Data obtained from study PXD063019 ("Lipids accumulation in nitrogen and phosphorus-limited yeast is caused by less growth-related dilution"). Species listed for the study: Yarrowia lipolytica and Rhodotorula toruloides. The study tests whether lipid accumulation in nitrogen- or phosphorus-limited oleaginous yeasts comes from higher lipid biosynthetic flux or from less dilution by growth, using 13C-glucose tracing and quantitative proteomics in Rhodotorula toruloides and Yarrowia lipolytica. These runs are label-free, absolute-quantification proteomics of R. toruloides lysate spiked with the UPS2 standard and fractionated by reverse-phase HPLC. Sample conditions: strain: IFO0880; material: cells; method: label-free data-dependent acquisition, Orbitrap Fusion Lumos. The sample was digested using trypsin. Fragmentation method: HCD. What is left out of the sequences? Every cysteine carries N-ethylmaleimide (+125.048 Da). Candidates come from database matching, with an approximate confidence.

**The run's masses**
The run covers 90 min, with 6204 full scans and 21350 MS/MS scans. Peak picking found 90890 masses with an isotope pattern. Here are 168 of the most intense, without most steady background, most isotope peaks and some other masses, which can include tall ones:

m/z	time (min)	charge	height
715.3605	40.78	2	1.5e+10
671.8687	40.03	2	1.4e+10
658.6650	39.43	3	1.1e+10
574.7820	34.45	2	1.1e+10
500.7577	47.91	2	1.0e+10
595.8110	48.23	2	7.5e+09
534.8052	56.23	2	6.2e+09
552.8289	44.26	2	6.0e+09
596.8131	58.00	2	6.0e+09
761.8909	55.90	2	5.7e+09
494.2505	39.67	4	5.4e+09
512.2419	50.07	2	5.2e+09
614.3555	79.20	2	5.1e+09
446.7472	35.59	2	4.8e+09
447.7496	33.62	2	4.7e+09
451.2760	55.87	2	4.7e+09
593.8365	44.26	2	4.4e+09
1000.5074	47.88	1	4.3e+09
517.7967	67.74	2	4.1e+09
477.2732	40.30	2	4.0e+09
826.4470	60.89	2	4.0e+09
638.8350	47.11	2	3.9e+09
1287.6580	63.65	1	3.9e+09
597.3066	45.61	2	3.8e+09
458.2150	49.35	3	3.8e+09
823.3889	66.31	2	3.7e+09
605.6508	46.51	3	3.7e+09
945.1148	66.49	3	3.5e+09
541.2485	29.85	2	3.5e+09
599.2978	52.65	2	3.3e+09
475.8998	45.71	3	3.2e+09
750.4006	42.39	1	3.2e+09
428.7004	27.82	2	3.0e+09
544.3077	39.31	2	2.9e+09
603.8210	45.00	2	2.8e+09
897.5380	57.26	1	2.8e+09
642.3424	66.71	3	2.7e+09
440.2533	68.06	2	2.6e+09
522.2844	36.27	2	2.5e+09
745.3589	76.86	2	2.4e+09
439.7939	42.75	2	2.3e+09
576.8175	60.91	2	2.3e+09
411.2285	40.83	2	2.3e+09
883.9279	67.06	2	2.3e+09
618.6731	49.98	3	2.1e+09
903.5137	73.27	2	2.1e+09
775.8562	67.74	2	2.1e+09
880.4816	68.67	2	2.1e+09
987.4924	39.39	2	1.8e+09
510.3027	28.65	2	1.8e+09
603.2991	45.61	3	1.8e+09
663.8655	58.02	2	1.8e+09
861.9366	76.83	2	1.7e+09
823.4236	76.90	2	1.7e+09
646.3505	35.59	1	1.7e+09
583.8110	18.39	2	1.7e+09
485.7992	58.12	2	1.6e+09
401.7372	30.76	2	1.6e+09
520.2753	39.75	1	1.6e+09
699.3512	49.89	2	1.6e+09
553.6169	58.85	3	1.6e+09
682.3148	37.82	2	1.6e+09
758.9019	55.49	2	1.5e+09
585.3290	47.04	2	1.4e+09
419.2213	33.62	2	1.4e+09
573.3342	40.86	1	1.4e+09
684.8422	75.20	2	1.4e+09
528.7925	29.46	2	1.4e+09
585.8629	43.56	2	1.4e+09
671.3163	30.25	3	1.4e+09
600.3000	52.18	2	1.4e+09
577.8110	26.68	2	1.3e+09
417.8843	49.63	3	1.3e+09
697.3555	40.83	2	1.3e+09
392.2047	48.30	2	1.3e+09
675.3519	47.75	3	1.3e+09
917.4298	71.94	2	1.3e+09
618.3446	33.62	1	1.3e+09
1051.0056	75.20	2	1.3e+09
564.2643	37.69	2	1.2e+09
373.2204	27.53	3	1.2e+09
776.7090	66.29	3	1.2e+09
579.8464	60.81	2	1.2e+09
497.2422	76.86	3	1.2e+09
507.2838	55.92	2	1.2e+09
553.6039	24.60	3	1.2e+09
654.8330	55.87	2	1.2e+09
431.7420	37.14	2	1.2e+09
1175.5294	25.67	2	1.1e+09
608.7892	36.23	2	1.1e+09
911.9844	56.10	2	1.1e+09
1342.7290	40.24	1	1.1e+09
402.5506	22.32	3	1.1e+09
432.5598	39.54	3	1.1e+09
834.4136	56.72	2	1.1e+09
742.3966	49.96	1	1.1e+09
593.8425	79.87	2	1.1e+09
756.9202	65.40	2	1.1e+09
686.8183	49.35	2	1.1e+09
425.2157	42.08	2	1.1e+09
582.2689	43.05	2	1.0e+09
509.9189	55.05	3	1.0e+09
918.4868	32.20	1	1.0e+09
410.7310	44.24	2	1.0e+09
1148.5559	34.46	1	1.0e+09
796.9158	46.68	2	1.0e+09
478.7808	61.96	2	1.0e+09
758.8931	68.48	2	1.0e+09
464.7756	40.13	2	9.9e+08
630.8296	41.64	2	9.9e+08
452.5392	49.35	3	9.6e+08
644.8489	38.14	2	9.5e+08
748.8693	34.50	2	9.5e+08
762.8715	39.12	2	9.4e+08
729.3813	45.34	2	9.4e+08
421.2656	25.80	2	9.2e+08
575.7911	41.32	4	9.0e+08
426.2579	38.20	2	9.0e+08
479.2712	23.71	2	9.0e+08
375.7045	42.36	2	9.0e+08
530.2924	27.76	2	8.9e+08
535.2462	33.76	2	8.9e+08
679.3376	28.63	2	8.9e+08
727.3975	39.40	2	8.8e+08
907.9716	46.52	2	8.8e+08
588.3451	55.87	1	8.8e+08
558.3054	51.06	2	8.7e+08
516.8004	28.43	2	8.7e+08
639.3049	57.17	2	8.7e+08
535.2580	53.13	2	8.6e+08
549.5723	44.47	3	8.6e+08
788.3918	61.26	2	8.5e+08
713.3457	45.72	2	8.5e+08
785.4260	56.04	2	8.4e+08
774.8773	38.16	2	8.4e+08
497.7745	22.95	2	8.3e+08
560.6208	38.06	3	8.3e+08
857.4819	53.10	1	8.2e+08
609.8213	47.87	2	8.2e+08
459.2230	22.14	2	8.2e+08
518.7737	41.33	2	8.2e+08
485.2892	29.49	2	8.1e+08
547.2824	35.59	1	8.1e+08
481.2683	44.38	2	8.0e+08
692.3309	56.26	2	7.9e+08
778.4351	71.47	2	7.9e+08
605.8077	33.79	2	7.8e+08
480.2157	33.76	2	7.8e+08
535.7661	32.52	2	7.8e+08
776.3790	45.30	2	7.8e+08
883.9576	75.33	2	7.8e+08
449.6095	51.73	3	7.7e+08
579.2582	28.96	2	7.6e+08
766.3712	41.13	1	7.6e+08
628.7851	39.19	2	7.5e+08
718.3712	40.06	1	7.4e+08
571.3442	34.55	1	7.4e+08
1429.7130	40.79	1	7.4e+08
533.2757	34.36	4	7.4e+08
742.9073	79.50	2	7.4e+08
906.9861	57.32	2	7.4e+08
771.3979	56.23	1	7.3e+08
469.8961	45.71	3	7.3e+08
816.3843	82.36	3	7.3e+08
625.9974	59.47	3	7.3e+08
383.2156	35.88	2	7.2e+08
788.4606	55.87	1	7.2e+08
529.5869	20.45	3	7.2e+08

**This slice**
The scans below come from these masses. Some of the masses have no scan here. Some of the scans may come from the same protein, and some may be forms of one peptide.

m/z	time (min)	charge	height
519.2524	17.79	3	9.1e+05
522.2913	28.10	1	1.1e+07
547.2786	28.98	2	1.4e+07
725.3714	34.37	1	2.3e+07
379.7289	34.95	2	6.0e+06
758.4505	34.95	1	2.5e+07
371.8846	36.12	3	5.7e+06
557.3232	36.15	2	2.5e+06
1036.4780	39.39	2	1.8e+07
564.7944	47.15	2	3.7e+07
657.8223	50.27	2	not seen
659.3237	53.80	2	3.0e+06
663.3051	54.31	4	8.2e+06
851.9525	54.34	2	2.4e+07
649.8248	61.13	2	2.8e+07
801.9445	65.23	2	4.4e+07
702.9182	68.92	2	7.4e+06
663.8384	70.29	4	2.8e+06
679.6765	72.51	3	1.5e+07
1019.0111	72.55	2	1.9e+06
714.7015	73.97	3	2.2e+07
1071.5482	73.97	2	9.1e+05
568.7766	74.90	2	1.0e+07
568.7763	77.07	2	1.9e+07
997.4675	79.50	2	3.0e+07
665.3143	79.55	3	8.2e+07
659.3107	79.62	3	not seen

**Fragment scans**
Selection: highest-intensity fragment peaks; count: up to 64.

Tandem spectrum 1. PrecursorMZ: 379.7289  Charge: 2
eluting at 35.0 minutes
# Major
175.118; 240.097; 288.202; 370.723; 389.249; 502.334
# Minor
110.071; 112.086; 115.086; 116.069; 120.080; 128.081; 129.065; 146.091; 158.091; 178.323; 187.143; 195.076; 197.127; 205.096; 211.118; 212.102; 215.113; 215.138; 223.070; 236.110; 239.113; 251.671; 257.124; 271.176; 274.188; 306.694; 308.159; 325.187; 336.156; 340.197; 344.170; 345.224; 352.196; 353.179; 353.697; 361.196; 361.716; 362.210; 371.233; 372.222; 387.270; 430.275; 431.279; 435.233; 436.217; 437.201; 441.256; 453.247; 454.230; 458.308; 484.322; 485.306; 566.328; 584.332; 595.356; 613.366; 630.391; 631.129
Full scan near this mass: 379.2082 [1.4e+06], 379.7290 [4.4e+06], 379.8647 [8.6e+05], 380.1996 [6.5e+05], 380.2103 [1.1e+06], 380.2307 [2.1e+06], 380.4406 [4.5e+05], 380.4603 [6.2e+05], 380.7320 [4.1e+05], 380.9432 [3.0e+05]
Match: QAGITLR - very strong
Ion assignments: 112.086 is immonium R-NH3, 129.065 is internal AG, 158.091 is y1-NH3, 175.118 is y1, 187.143 is internal IT-CO, 197.127 is internal IT-H2O, 215.138 is internal IT, 239.113 is b3-H2O, 240.097 is b3-NH3, 251.671 is y4^2, 257.124 is b3, 271.176 is y2-NH3, 288.202 is y2, 306.694 is y6-H2O^2, 352.196 is b4-H2O, 353.179 is b4-NH3, 370.723 is p-H2O^2, 372.222 is y3-NH3, 389.249 is y3, 453.247 is b5-H2O, 454.230 is b5-NH3, 484.322 is y4-H2O, 485.306 is y4-NH3, 502.334 is y4, 566.328 is b6-H2O, 584.332 is b6, 613.366 is y6-NH3, 630.391 is y6

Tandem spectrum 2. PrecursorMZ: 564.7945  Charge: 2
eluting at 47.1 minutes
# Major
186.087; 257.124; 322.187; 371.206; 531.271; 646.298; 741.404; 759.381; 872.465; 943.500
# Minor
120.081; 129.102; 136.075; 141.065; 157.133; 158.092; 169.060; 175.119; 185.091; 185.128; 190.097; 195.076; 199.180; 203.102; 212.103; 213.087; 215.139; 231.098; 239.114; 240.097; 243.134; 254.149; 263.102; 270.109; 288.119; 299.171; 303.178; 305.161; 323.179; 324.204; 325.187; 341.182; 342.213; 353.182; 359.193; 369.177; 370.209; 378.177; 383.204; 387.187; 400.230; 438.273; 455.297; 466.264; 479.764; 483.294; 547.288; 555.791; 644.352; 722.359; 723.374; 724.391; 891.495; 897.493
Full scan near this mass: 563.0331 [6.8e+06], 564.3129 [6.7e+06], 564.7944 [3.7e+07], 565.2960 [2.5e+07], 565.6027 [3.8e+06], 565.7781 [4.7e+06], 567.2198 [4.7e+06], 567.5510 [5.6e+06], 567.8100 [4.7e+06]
Match: ANAILDMPQR - very strong
Ion assignments: 157.133 is internal AI-CO, 158.092 is a2, 169.060 is b2-NH3, 175.119 is y1, 185.128 is internal AI, 186.087 is b2, 239.114 is b3-H2O, 240.097 is b3-NH3, 257.124 is b3, 299.171 is internal NAI, 303.178 is y2, 342.213 is a4, 353.182 is b4-NH3, 370.209 is b4, 383.204 is y3-NH3, 400.230 is y3, 455.297 is a5, 466.264 is b5-NH3, 483.294 is b5, 531.271 is y4, 555.791 is p-H2O^2, 646.298 is y5, 759.381 is y6, 872.465 is y7, 943.500 is y8
Apparently also in the isolation window: ETGVPPSVWR (2+, m/z 564.29): 231.098 is b2, 288.119 is b3, 387.187 is b4, 644.352 is y5, 741.404 is y6, 897.493 is y8

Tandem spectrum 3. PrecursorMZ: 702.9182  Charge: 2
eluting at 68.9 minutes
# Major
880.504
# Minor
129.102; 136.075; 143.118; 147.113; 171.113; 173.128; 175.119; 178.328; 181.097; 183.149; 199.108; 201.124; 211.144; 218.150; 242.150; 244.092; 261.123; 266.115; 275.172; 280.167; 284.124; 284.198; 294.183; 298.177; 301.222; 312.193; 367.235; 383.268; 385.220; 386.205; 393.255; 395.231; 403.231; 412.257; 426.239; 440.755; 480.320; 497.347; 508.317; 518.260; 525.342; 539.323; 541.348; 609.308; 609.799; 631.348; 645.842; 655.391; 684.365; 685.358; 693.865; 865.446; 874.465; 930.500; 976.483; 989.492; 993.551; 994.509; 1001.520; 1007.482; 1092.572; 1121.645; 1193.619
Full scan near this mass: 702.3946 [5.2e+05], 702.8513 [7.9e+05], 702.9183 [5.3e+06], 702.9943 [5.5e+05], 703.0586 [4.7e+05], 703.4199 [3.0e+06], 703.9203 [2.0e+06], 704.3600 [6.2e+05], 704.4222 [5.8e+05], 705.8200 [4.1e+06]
Match: GLLQLPQNPAVVR - very strong
Ion assignments: 143.118 is a2, 171.113 is b2, 175.119 is y1, 284.198 is b3, 367.235 is internal PAVV, 395.231 is b4-NH3, 412.257 is b4, 440.755 is y8^2, 497.347 is a5, 508.317 is b5-NH3, 525.342 is b5, 541.348 is y5, 655.391 is y6, 880.504 is y8, 1121.645 is y10

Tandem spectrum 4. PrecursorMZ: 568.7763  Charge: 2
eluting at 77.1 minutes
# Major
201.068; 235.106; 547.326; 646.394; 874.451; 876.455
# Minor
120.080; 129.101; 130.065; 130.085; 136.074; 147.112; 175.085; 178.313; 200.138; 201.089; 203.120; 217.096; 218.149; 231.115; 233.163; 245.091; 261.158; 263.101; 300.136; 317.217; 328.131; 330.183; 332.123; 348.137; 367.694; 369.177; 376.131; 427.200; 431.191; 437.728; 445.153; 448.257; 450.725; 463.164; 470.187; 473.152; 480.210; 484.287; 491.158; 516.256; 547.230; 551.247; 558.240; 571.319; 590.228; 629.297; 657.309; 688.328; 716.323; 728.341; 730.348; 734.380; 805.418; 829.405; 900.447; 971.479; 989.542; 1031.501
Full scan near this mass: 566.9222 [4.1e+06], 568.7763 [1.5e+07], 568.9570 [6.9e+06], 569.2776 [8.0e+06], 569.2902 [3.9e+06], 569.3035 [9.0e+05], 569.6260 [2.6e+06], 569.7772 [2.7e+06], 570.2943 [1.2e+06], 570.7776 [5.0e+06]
Match: DFCVVMVAK - very strong
Ion assignments: 120.080 is immonium F, 129.101 is y1-H2O, 130.085 is y1-NH3, 147.112 is y1, 200.138 is y2-H2O, 203.120 is internal VM-CO, 218.149 is y2, 231.115 is internal VM, 235.106 is a2, 245.091 is b2-H2O, 263.101 is b2, 300.136 is internal CV-CO, 317.217 is y3, 328.131 is internal CV, 330.183 is internal VVM, 348.137 is internal FC-CO, 376.131 is internal FC, 427.200 is internal CVV, 437.728 is y7^2, 448.257 is y4, 463.164 is a3, 473.152 is b3-H2O, 491.158 is b3, 547.326 is y5, 558.240 is internal CVVM, 590.228 is b4, 646.394 is y6, 874.451 is y7

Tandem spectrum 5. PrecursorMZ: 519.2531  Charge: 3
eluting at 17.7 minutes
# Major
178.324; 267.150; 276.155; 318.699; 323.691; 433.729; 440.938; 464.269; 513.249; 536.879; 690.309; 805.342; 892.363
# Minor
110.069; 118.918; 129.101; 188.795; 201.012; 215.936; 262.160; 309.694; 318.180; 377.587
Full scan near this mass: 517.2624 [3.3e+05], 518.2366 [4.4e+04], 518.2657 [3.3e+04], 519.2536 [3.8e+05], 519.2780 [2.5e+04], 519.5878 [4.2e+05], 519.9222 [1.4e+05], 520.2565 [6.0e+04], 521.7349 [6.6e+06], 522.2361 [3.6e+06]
Match: RGLHSLSN[Deamidated]GEGEGGGK - strong
Ion assignments: 110.069 is immonium H, 129.101 is y1-H2O, 267.150 is b5-H2O^2, 276.155 is b5^2, 318.180 is y4, 323.691 is b6-H2O^2, 433.729 is b8^2, 464.269 is b4, 513.249 is p-H2O^3, 690.309 is y8, 805.342 is y9, 892.363 is y10

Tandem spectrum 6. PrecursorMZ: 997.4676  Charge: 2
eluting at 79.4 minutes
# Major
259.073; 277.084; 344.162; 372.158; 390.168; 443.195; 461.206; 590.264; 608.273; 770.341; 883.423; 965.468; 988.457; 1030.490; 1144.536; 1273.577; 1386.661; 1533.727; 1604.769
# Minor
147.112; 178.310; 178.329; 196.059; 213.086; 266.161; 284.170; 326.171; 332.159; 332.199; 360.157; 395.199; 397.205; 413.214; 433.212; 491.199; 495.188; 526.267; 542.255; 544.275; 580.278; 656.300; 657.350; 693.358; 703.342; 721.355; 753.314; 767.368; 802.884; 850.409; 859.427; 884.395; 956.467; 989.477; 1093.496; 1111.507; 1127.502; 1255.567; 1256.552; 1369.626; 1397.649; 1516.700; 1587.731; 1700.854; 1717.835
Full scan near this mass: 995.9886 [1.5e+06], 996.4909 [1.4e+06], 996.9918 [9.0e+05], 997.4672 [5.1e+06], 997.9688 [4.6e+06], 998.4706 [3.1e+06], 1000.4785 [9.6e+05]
Match: EM[Oxidation]IAFIENFINNEEHK - very strong
Ion assignments: 147.112 is y1, 213.086 is b2-CH4SO, 259.073 is b2-H2O, 266.161 is y2-H2O, 277.084 is b2, 284.170 is y2, 326.171 is b3-CH4SO, 332.199 is internal IAF, 372.158 is b3-H2O, 390.168 is b3, 395.199 is y3-H2O, 397.205 is b4-CH4SO, 413.214 is y3, 433.212 is a4, 443.195 is b4-H2O, 461.206 is b4, 542.255 is y4, 544.275 is b5-CH4SO, 580.278 is a5, 590.264 is b5-H2O, 608.273 is b5, 656.300 is y5, 693.358 is a6, 703.342 is b6-H2O, 721.355 is b6, 753.314 is y6-NH3, 767.368 is y12^2, 770.341 is y6, 802.884 is y13^2, 859.427 is y14^2, 883.423 is y7, 965.468 is p-CH4SO^2, 988.457 is p-H2O^2, 1030.490 is y8, 1093.496 is b9-H2O, 1111.507 is b9, 1127.502 is y9-NH3, 1144.536 is y9, 1255.567 is y10-H2O, 1256.552 is y10-NH3, 1273.577 is y10, 1369.626 is y11-NH3, 1386.661 is y11, 1516.700 is y12-NH3, 1533.727 is y12, 1587.731 is y13-NH3, 1604.769 is y13, 1717.835 is y14

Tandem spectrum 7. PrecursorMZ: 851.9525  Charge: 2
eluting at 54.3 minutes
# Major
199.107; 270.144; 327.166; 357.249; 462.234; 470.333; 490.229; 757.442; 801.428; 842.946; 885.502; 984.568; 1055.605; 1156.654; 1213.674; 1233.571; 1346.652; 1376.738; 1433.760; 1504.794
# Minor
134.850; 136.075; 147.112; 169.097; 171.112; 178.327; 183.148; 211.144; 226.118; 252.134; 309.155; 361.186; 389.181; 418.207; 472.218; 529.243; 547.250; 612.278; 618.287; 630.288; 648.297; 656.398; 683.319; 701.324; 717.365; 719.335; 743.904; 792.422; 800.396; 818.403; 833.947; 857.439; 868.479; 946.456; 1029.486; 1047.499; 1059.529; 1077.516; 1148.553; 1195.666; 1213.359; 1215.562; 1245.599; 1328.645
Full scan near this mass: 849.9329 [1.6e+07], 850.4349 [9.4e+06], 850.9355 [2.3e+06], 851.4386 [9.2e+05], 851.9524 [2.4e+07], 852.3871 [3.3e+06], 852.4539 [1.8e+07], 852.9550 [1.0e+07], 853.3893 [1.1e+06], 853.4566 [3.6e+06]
Match: none found

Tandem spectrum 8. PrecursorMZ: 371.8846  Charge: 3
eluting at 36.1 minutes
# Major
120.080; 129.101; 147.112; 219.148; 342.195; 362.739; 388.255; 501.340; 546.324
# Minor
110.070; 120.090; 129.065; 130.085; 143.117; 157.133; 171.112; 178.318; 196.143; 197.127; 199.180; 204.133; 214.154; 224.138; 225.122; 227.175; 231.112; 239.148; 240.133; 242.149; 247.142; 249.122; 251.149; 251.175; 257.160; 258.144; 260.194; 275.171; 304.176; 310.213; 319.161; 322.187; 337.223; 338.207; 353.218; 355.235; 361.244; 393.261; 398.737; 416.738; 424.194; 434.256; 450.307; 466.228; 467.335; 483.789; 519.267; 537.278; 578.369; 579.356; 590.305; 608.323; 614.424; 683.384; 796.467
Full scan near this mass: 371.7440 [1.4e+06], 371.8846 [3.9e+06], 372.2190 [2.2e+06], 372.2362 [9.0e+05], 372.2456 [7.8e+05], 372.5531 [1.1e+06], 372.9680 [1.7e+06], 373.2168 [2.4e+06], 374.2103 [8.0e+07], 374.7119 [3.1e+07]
Match: FVALHGQTLK - very strong
Ion assignments: 110.070 is immonium H, 120.080 is immonium F, 129.101 is y1-H2O, 130.085 is y1-NH3, 143.117 is internal VA-CO, 147.112 is y1, 171.112 is internal VA, 219.148 is a2, 247.142 is b2, 251.149 is internal LH, 260.194 is y2, 322.187 is internal ALH, 342.195 is y6^2, 361.244 is y3, 398.737 is y7^2, 424.194 is internal HGQT, 434.256 is y8^2, 483.789 is y9^2, 546.324 is y5, 683.384 is y6, 796.467 is y7

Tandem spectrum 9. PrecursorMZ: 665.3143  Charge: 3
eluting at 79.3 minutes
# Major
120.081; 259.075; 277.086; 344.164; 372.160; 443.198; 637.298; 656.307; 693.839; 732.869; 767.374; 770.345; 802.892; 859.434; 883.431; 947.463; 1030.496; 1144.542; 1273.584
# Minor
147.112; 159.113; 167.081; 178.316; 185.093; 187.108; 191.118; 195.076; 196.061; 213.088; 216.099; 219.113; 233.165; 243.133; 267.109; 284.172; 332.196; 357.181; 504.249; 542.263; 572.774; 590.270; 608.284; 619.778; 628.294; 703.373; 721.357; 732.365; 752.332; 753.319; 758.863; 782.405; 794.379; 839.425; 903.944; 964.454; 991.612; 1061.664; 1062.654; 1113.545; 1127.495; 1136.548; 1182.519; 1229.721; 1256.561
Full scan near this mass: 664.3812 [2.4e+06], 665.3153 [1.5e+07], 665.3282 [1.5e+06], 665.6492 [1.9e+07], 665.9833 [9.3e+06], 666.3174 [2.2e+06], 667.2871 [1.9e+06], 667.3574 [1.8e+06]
Same neutral mass as scan 6, in a different charge state and at about the same time. Shared peaks include that scan's y6, y7, y8, y9, y10, y12^2, y13^2 and y14^2.
Match: EM[Oxidation]IAFIENFINNEEHK - very strong
Ion assignments: 120.081 is immonium F, 147.112 is y1, 191.118 is internal AF-CO, 213.088 is b2-CH4SO, 219.113 is internal AF, 243.133 is internal IE, 259.075 is b2-H2O, 267.109 is internal EH, 277.086 is b2, 284.172 is y2, 332.196 is internal IAF, 357.181 is internal IEN, 372.160 is b3-H2O, 443.198 is b4-H2O, 504.249 is internal FIEN, 542.263 is y4, 572.774 is y9^2, 590.270 is b5-H2O, 608.284 is b5, 628.294 is y10-H2O^2, 637.298 is y10^2, 656.307 is y5, 693.839 is y11^2, 721.357 is b6, 752.332 is y6-H2O, 753.319 is y6-NH3, 758.863 is y12-NH3^2, 767.374 is y12^2, 770.345 is y6, 794.379 is y13-NH3^2, 802.892 is y13^2, 859.434 is y14^2, 883.431 is y7, 964.454 is b8, 1030.496 is y8, 1144.542 is y9, 1256.561 is y10-NH3, 1273.584 is y10

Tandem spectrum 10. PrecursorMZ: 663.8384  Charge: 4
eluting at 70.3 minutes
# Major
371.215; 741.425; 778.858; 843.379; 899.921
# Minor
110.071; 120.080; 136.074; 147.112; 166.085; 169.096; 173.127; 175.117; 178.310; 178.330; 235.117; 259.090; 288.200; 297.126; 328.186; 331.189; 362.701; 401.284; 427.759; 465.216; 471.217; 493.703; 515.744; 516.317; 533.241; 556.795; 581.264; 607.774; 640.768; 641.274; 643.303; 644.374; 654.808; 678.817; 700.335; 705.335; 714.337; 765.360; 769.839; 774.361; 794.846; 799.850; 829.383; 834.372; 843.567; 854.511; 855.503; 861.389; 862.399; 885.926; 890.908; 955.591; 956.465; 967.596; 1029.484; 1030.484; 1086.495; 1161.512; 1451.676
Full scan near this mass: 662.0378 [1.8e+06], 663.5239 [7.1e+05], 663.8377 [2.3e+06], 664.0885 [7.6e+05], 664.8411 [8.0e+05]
Match: PHSVNVDEAHGAAAAEELLPQDILR - very strong
Ion assignments: 110.071 is immonium H, 175.117 is y1, 235.117 is b2, 259.090 is internal EE, 288.200 is y2, 362.701 is y6-NH3^2, 371.215 is y6^2, 401.284 is y3, 427.759 is y7^2, 516.317 is y4, 607.774 is b12^2, 643.303 is b13^2, 644.374 is y5, 678.817 is b14^2, 705.335 is b15-H2O^2, 714.337 is b15^2, 741.425 is y6, 769.839 is b16-H2O^2, 778.858 is b16^2, 834.372 is b17-H2O^2, 843.379 is b17^2, 854.511 is y7, 861.389 is b8-NH3, 862.399 is b8-NH3 isotope, 890.908 is b18-H2O^2, 899.921 is b18^2, 956.465 is b19^2, 967.596 is y8, 1086.495 is b10

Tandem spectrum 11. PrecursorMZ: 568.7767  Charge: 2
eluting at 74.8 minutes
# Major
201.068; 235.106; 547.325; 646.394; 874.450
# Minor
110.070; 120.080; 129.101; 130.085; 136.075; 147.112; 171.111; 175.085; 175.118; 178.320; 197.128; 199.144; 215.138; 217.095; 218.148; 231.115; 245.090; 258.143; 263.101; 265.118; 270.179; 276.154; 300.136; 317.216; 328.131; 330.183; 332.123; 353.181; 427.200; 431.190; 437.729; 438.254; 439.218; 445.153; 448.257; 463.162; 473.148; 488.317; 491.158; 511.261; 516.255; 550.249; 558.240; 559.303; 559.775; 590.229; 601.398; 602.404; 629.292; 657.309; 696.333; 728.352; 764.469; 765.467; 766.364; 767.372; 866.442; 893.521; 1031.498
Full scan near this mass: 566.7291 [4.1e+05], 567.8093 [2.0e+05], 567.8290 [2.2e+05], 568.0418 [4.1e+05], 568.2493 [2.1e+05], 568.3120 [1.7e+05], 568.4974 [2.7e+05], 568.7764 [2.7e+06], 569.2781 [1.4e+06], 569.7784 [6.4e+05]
The same precursor as scan 4, but 2 min earlier. The peaks in common include scan 4's y1, y2, y3, y4, y5, y6, y7 and y7^2.
Match: DFCVVMVAK - very strong
Ion assignments: 120.080 is immonium F, 129.101 is y1-H2O, 130.085 is y1-NH3, 147.112 is y1, 171.111 is internal VA, 199.144 is internal VV, 218.148 is y2, 231.115 is internal VM, 235.106 is a2, 245.090 is b2-H2O, 263.101 is b2, 300.136 is internal CV-CO, 317.216 is y3, 328.131 is internal CV, 330.183 is internal VVM, 427.200 is internal CVV, 437.729 is y7^2, 448.257 is y4, 463.162 is a3, 473.148 is b3-H2O, 491.158 is b3, 511.261 is y8^2, 547.325 is y5, 558.240 is internal CVVM, 559.775 is p-H2O^2, 590.229 is b4, 646.394 is y6, 874.450 is y7

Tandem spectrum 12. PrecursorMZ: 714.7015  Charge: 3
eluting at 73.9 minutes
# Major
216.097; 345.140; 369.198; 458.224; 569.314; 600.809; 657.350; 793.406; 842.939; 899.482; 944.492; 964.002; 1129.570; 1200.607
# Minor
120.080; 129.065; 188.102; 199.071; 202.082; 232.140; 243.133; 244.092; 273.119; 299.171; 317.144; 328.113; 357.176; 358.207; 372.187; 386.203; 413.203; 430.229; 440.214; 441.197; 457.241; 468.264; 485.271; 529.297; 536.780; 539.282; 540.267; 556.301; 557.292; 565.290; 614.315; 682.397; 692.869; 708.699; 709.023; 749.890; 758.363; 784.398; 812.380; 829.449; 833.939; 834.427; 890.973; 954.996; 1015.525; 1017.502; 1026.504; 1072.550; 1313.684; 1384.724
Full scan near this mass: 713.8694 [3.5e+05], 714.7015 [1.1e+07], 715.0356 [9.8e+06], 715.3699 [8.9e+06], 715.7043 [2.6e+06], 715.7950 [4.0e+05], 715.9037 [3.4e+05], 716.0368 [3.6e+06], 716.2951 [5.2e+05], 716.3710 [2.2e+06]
Match: TNELVSNAIAGGADFITVHGR - very strong
Ion assignments: 120.080 is immonium F, 129.065 is internal AG, 188.102 is a2, 199.071 is b2-NH3, 202.082 is internal SN, 216.097 is b2, 232.140 is y2, 243.133 is internal EL, 244.092 is internal NE, 273.119 is internal SNA, 299.171 is internal NAI, 317.144 is a3, 328.113 is b3-NH3, 345.140 is b3, 357.176 is internal NEL, 369.198 is y3, 372.187 is internal VSNA, 386.203 is internal SNAI, 430.229 is a4, 440.214 is b4-H2O, 441.197 is b4-NH3, 458.224 is b4, 468.264 is y4, 529.297 is a5, 536.780 is y10^2, 539.282 is b5-H2O, 540.267 is b5-NH3, 557.292 is b5, 565.290 is y11^2, 569.314 is y5, 600.809 is y12^2, 657.350 is y13^2, 682.397 is y6, 692.869 is y14^2, 708.699 is p-H2O^3, 709.023 is p-NH3^3, 749.890 is y15^2, 758.363 is b7, 784.398 is y16-H2O^2, 793.406 is y16^2, 812.380 is b8-NH3, 833.939 is y17-H2O^2, 834.427 is y17-NH3^2, 842.939 is y17^2, 890.973 is y18-NH3^2, 899.482 is y18^2, 944.492 is y8, 954.996 is y19-H2O^2, 964.002 is y19^2, 1015.525 is y9, 1072.550 is y10, 1129.570 is y11, 1200.607 is y12, 1313.684 is y13, 1384.724 is y14

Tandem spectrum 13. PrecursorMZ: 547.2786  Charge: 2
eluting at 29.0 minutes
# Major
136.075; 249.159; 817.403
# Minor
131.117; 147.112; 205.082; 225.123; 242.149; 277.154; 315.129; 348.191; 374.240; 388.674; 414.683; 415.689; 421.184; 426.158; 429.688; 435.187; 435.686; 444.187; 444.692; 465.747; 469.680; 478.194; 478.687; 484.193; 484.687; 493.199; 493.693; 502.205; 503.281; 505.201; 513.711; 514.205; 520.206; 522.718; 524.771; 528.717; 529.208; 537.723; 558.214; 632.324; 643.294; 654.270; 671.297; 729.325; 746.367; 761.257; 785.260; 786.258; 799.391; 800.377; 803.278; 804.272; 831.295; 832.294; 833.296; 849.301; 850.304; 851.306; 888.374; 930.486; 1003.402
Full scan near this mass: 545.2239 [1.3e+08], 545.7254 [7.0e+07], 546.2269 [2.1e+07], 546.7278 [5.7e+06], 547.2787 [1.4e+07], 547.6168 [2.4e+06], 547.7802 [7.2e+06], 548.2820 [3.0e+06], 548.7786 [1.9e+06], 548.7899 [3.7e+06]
Match: YIANEENLK - very strong
Ion assignments: 136.075 is immonium Y, 147.112 is y1, 249.159 is a2, 277.154 is b2, 315.129 is internal ANE, 348.191 is b3, 374.240 is y3, 465.747 is y8^2, 503.281 is y4, 632.324 is y5, 746.367 is y6, 799.391 is y7-H2O, 800.377 is y7-NH3, 817.403 is y7, 930.486 is y8

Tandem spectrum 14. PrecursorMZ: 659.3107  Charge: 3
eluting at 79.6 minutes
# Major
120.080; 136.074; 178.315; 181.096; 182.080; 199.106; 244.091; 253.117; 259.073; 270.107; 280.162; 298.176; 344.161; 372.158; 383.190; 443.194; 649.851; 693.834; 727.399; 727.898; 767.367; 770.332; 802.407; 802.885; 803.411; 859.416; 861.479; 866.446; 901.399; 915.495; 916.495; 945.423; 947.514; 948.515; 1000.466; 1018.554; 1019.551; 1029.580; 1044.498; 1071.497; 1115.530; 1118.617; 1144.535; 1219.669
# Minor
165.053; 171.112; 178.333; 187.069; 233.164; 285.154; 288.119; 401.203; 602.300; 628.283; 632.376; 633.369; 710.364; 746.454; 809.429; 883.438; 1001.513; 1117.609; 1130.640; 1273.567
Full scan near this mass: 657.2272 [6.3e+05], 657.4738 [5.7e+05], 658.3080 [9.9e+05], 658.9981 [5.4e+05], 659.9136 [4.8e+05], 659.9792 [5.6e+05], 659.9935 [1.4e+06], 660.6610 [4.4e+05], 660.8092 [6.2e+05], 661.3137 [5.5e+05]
Compared with scan 6, the neutral mass is about 18.01 Da lighter. The peaks in common include that scan's y6, y9, y10, y12^2, y13^2 and y14^2. Moved by the same mass: that scan's b2 to 259.073, b3 to 372.158, b4 to 443.194.
Match: [Glu->pyro-Glu]-EM[Oxidation]IAFIENFINNEEHK - strong
Ion assignments: 120.080 is immonium F, 259.073 is b2, 344.161 is a3, 372.158 is b3, 443.194 is b4, 628.283 is y10-H2O^2, 693.834 is y11^2, 767.367 is y12^2, 770.332 is y6, 802.885 is y13^2, 859.416 is y14^2, 1144.535 is y9, 1273.567 is y10

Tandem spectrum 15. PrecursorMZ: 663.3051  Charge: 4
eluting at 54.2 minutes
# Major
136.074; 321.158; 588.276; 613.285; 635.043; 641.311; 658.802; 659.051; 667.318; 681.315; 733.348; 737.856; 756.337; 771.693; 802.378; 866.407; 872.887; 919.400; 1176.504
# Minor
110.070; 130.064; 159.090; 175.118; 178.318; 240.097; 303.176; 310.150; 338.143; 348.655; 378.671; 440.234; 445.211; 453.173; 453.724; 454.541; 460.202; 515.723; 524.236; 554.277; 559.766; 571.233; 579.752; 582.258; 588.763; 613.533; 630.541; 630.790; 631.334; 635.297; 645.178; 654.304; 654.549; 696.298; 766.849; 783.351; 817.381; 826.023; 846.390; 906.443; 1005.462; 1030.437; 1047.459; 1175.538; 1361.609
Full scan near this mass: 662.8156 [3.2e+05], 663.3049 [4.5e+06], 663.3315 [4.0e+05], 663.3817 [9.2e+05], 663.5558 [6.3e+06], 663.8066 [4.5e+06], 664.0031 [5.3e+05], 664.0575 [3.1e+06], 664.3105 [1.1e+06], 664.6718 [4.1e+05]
Match: [Acetyl]-ASHDSRPLPDGWIEQYDSNHQR - very strong
Ion assignments: 110.070 is immonium H, 136.074 is immonium Y, 159.090 is immonium W, 175.118 is y1, 303.176 is y2, 310.150 is a3, 321.158 is y5^2, 338.143 is b3, 348.655 is b6^2, 378.671 is y6^2, 440.234 is y3, 445.211 is b8-NH3^2, 453.173 is b4, 453.724 is b8^2, 454.541 is b12^3, 460.202 is y7^2, 515.723 is y8-NH3^2, 524.236 is y8^2, 554.277 is y4, 559.766 is b10^2, 579.752 is b11-NH3^2, 582.258 is y14^3, 588.276 is b11^2, 588.763 is y9^2, 613.285 is y20^4, 613.533 is y20^4 isotope, 635.043 is y21^4, 635.297 is y21^4 isotope, 641.311 is y5, 658.802 is p-H2O^4, 659.051 is p-NH3^4, 681.315 is b12^2, 696.298 is b6, 733.348 is y18^3, 737.856 is b13^2, 756.337 is y6, 766.849 is y12^2, 771.693 is y19^3, 783.351 is b20^3, 802.378 is b14^2, 817.381 is y20^3, 826.023 is b21^3, 846.390 is y21^3, 866.407 is b15^2, 872.887 is y14^2, 906.443 is b8, 919.400 is y7, 1005.462 is b17^2, 1030.437 is y8-NH3, 1047.459 is y8, 1175.538 is b11, 1176.504 is y9, 1361.609 is b12

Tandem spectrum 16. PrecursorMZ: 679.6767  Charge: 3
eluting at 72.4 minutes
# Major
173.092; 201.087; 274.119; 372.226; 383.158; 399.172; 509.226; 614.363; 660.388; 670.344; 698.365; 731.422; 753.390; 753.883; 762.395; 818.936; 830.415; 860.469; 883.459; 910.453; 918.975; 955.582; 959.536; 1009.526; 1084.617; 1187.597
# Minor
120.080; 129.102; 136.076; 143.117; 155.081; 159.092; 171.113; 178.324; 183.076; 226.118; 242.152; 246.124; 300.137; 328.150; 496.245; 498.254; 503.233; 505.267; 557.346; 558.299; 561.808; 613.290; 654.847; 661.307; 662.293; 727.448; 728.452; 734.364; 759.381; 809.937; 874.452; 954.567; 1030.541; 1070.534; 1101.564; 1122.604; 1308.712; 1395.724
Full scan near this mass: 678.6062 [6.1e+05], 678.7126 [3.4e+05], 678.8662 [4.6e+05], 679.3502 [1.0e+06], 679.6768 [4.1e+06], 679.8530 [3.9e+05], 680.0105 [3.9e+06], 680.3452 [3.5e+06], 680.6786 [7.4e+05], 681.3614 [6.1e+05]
Match: EAAELQSWIVNTHWPQK - very strong
Ion assignments: 129.102 is y1-H2O, 159.092 is immonium W, 173.092 is a2, 183.076 is b2-H2O, 201.087 is b2, 226.118 is internal PQ, 242.152 is internal LQ, 246.124 is internal SW-CO, 274.119 is internal SW, 372.226 is y3, 383.158 is b4-H2O, 496.245 is b5-H2O, 505.267 is y8^2, 561.808 is y9^2, 654.847 is y10^2, 698.365 is y11^2, 753.390 is y12-H2O^2, 753.883 is y12-NH3^2, 762.395 is y12^2, 809.937 is y13-H2O^2, 818.936 is y13^2, 874.452 is y14-H2O^2, 883.459 is y14^2, 910.453 is y7, 918.975 is y15^2, 1009.526 is y8, 1122.604 is y9, 1395.724 is y11

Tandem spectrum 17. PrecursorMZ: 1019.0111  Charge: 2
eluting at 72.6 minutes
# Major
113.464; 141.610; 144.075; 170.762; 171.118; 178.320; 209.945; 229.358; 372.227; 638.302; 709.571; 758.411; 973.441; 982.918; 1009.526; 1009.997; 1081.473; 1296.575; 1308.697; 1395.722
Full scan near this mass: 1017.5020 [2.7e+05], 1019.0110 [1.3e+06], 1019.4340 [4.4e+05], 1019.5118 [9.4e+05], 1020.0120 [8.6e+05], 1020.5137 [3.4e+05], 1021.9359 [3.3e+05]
The same neutral mass as scan 16, in a different charge state and at about the same time. Recurring here: that scan's y3, y8 and y11.
Match: EAAELQSWIVNTHWPQK - strong
Ion assignments: 372.227 is y3, 1009.526 is y8, 1009.997 is p-H2O^2, 1308.697 is y10, 1395.722 is y11

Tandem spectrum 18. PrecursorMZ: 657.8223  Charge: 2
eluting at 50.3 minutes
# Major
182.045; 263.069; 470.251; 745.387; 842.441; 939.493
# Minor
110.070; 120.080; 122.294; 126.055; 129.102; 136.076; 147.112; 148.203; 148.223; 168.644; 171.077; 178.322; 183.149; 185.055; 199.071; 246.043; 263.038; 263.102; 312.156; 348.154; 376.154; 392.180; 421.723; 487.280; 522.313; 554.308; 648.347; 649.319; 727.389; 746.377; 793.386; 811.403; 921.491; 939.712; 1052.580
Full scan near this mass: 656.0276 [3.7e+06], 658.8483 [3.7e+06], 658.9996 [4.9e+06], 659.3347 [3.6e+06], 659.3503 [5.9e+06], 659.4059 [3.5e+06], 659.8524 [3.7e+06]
Match: DM[Oxidation]LPPPPQFEK - very strong
Ion assignments: 120.080 is immonium F, 129.102 is y1-H2O, 147.112 is y1, 199.071 is b2-CH4SO, 263.069 is b2, 312.156 is b3-CH4SO, 376.154 is b3, 421.723 is y7^2, 470.251 is y8^2, 745.387 is y6, 842.441 is y7, 921.491 is y8-H2O, 939.493 is y8, 1052.580 is y9

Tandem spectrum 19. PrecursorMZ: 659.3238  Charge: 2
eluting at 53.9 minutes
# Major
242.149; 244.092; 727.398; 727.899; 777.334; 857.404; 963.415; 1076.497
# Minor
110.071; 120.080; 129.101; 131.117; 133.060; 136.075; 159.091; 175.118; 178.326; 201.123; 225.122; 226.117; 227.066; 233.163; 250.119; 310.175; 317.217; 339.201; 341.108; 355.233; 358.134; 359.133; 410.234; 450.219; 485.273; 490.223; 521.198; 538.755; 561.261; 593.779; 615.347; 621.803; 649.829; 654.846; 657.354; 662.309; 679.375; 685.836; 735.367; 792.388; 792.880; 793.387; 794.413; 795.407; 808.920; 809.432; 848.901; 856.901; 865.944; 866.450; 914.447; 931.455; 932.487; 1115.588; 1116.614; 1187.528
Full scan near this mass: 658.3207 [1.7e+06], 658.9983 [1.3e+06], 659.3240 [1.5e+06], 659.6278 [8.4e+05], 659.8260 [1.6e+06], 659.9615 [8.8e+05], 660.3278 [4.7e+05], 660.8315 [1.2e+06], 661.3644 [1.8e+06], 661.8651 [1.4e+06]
Match: LQIWDTAGQ[Deamidated]ER - strong / LQLWDTAGQ[Deamidated]ER - very weak
Ion assignments, taking the likeliest candidate: 159.091 is immonium W, 175.118 is y1, 225.122 is b2-NH3, 242.149 is b2, 355.233 is b3, 490.223 is y4, 538.755 is y9^2, 561.261 is y5, 593.779 is y10-H2O^2, 662.309 is y6, 777.334 is y7, 963.415 is y8, 1076.497 is y9, 1187.528 is y10-NH3

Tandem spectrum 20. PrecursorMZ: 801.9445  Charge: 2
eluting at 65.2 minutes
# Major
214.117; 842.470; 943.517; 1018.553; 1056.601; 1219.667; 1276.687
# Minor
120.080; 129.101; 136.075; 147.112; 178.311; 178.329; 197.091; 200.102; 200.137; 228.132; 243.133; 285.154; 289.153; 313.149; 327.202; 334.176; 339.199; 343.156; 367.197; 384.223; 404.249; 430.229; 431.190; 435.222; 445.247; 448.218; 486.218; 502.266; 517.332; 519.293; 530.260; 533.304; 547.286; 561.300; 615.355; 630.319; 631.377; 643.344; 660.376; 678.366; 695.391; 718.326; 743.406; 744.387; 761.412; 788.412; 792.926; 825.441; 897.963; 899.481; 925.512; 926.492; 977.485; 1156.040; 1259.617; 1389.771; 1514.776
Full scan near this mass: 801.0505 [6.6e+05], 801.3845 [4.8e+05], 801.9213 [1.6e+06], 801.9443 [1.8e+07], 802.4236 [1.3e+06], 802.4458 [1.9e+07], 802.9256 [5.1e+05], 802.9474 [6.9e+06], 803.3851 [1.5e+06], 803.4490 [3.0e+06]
Match: VNLGYITPNNLGTVK - very strong
Ion assignments: 129.101 is y1-H2O, 136.075 is immonium Y, 147.112 is y1, 197.091 is b2-NH3, 200.137 is internal NL-CO, 214.117 is b2, 228.132 is internal NL, 285.154 is internal NLG, 313.149 is internal TPN, 327.202 is b3, 334.176 is internal LGY, 367.197 is b4-NH3, 384.223 is b4, 404.249 is y4, 435.222 is internal GYIT, 448.218 is internal NLGY, 517.332 is y5, 519.293 is a5, 530.260 is b5-NH3, 547.286 is b5, 631.377 is y6, 643.344 is b6-NH3, 660.376 is b6, 695.391 is y13^2, 743.406 is b7-H2O, 744.387 is b7-NH3, 761.412 is b7, 825.441 is y8-NH3, 842.470 is y8, 925.512 is y9-H2O, 926.492 is y9-NH3, 943.517 is y9, 1056.601 is y10, 1219.667 is y11, 1276.687 is y12, 1389.771 is y13

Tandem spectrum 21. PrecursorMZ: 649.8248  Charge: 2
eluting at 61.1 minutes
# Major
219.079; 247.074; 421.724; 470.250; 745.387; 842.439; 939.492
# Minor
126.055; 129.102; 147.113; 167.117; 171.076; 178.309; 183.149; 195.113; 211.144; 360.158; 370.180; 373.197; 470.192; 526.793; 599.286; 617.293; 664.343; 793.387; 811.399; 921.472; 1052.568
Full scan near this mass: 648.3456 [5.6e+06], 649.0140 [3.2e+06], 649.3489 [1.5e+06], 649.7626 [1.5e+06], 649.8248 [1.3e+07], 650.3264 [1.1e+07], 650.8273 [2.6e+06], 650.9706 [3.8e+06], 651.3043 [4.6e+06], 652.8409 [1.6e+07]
Relative to scan 18, this peptide measures about 16.00 Da lighter. Shared peaks include scan 18's y1, y6, y7, y7^2, y8, y8^2 and y9. Moved by the same mass: scan 18's b2 to 247.074, b3 to 360.158.
Match: DMLPPPPQFEK - very strong
Ion assignments: 129.102 is y1-H2O, 147.113 is y1, 167.117 is internal PP-CO, 183.149 is internal LP-CO, 195.113 is internal PP, 211.144 is internal LP, 219.079 is a2, 247.074 is b2, 360.158 is b3, 373.197 is y6^2, 421.724 is y7^2, 470.250 is y8^2, 526.793 is y9^2, 599.286 is internal PPQFE, 664.343 is internal PPPPQF, 745.387 is y6, 842.439 is y7, 939.492 is y8, 1052.568 is y9

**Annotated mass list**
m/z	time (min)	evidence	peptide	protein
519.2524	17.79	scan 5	RGLHSLSN[Deamidated]GEGEGGGK	BY PROTMAP: gi|472582466|gb|EMS20152.1| tRNA-dihydrouridine synthase 4 [Rhodosporidium toruloides NP11] gi|647402406|emb|CDR48660.1| RHTO0S19e01860g1_1 [Rhodosporidium toruloides] (A0A0K3CTJ9)
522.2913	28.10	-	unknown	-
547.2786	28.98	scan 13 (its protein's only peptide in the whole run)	YIANEENLK	Calcium binding protein 39 (A0A511KLQ0) (rests on one peptide)
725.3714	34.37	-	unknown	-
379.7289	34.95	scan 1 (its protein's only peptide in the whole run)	QAGITLR	polynucleotide adenylyltransferase (A0A2T0A8T4) (rests on one peptide)
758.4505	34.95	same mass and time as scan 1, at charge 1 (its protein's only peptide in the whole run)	QAGITLR	polynucleotide adenylyltransferase (A0A2T0A8T4) (rests on one peptide)
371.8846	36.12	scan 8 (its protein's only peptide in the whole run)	FVALHGQTLK	Proteophosphoglycan ppg4 (A0A0K3CMU7) (rests on one peptide)
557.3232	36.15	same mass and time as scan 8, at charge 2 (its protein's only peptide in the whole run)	FVALHGQTLK	Proteophosphoglycan ppg4 (A0A0K3CMU7) (rests on one peptide)
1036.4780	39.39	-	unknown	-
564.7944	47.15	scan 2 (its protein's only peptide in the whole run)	ANAILDMPQR	Uncharacterized protein (A0A0K3CHD6) (rests on one peptide)
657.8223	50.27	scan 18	DM[Oxidation]LPPPPQFEK	Capsular related protein, Esterase, SGNH hydrolase-type domain containing (A0A0K3C7W3)
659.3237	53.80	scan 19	LQIWDTAGQ[Deamidated]ER	GTP-binding protein ypt1 (A0A061BNB7)
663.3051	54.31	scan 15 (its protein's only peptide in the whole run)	[Acetyl]-ASHDSRPLPDGWIEQYDSNHQR	BY PROTMAP: gi|472580743|gb|EMS18521.1| WW/Rsp5/WWP domain containing protein [Rhodosporidium toruloides NP11] gi|647402969|emb|CDR49157.1| RHTO0S23e01882g1_1 [Rhodosporidium toruloides] (A0A0K3C6R6) (rests on one peptide)
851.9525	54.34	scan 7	unknown	-
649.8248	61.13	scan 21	DMLPPPPQFEK	Capsular related protein, Esterase, SGNH hydrolase-type domain containing (A0A0K3C7W3)
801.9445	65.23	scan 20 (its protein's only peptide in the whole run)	VNLGYITPNNLGTVK	N-acetyltransferase domain-containing protein (A0A0K3CGH0) (rests on one peptide)
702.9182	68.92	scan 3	GLLQLPQNPAVVR	Capsular related protein, Esterase, SGNH hydrolase-type domain containing (A0A0K3C7W3)
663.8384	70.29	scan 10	PHSVNVDEAHGAAAAEELLPQDILR	BY PROTMAP: gi|472582466|gb|EMS20152.1| tRNA-dihydrouridine synthase 4 [Rhodosporidium toruloides NP11] gi|647402406|emb|CDR48660.1| RHTO0S19e01860g1_1 [Rhodosporidium toruloides] (A0A0K3CTJ9)
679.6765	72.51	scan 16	EAAELQSWIVNTHWPQK	Capsular related protein, Esterase, SGNH hydrolase-type domain containing (A0A0K3C7W3)
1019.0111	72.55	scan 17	EAAELQSWIVNTHWPQK	Capsular related protein, Esterase, SGNH hydrolase-type domain containing (A0A0K3C7W3)
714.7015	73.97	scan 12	TNELVSNAIAGGADFITVHGR	BY PROTMAP: gi|472582466|gb|EMS20152.1| tRNA-dihydrouridine synthase 4 [Rhodosporidium toruloides NP11] gi|647402406|emb|CDR48660.1| RHTO0S19e01860g1_1 [Rhodosporidium toruloides] (A0A0K3CTJ9)
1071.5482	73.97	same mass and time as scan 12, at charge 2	TNELVSNAIAGGADFITVHGR	BY PROTMAP: gi|472582466|gb|EMS20152.1| tRNA-dihydrouridine synthase 4 [Rhodosporidium toruloides NP11] gi|647402406|emb|CDR48660.1| RHTO0S19e01860g1_1 [Rhodosporidium toruloides] (A0A0K3CTJ9)
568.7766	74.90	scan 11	DFCVVMVAK	UV excision repair protein RAD23 (A0A0K3C5Q2)
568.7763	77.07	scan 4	DFCVVMVAK	UV excision repair protein RAD23 (A0A0K3C5Q2)
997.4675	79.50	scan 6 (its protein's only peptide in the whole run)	EM[Oxidation]IAFIENFINNEEHK	RHTO0S01e01662g1_1 (A0A061ALE8) (rests on one peptide)
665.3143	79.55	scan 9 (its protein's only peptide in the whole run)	EM[Oxidation]IAFIENFINNEEHK	RHTO0S01e01662g1_1 (A0A061ALE8) (rests on one peptide)
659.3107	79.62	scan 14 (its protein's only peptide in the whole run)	[Glu->pyro-Glu]-EM[Oxidation]IAFIENFINNEEHK	RHTO0S01e01662g1_1 (A0A061ALE8) (rests on one peptide)

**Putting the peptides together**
- Scans 3, 16, 17, 18 and 21: 3 peptides of Capsular related protein, Esterase, SGNH hydrolase-type domain containing (FGENESH: predicted gene_1.804, A0A0K3C7W3). These scans cover residues 217-229, 320-330 and 467-483 of its 527 residues.
- Scans 5, 10 and 12: 3 peptides of BY PROTMAP: gi|472582466|gb|EMS20152.1| tRNA-dihydrouridine synthase 4 [Rhodosporidium toruloides NP11] gi|647402406|emb|CDR48660.1| RHTO0S19e01860g1_1 [Rhodosporidium toruloides] (FGENESH: predicted gene_13.237, A0A0K3CTJ9). These scans cover residues 2-26, 110-125 and 217-237 of its 391 residues.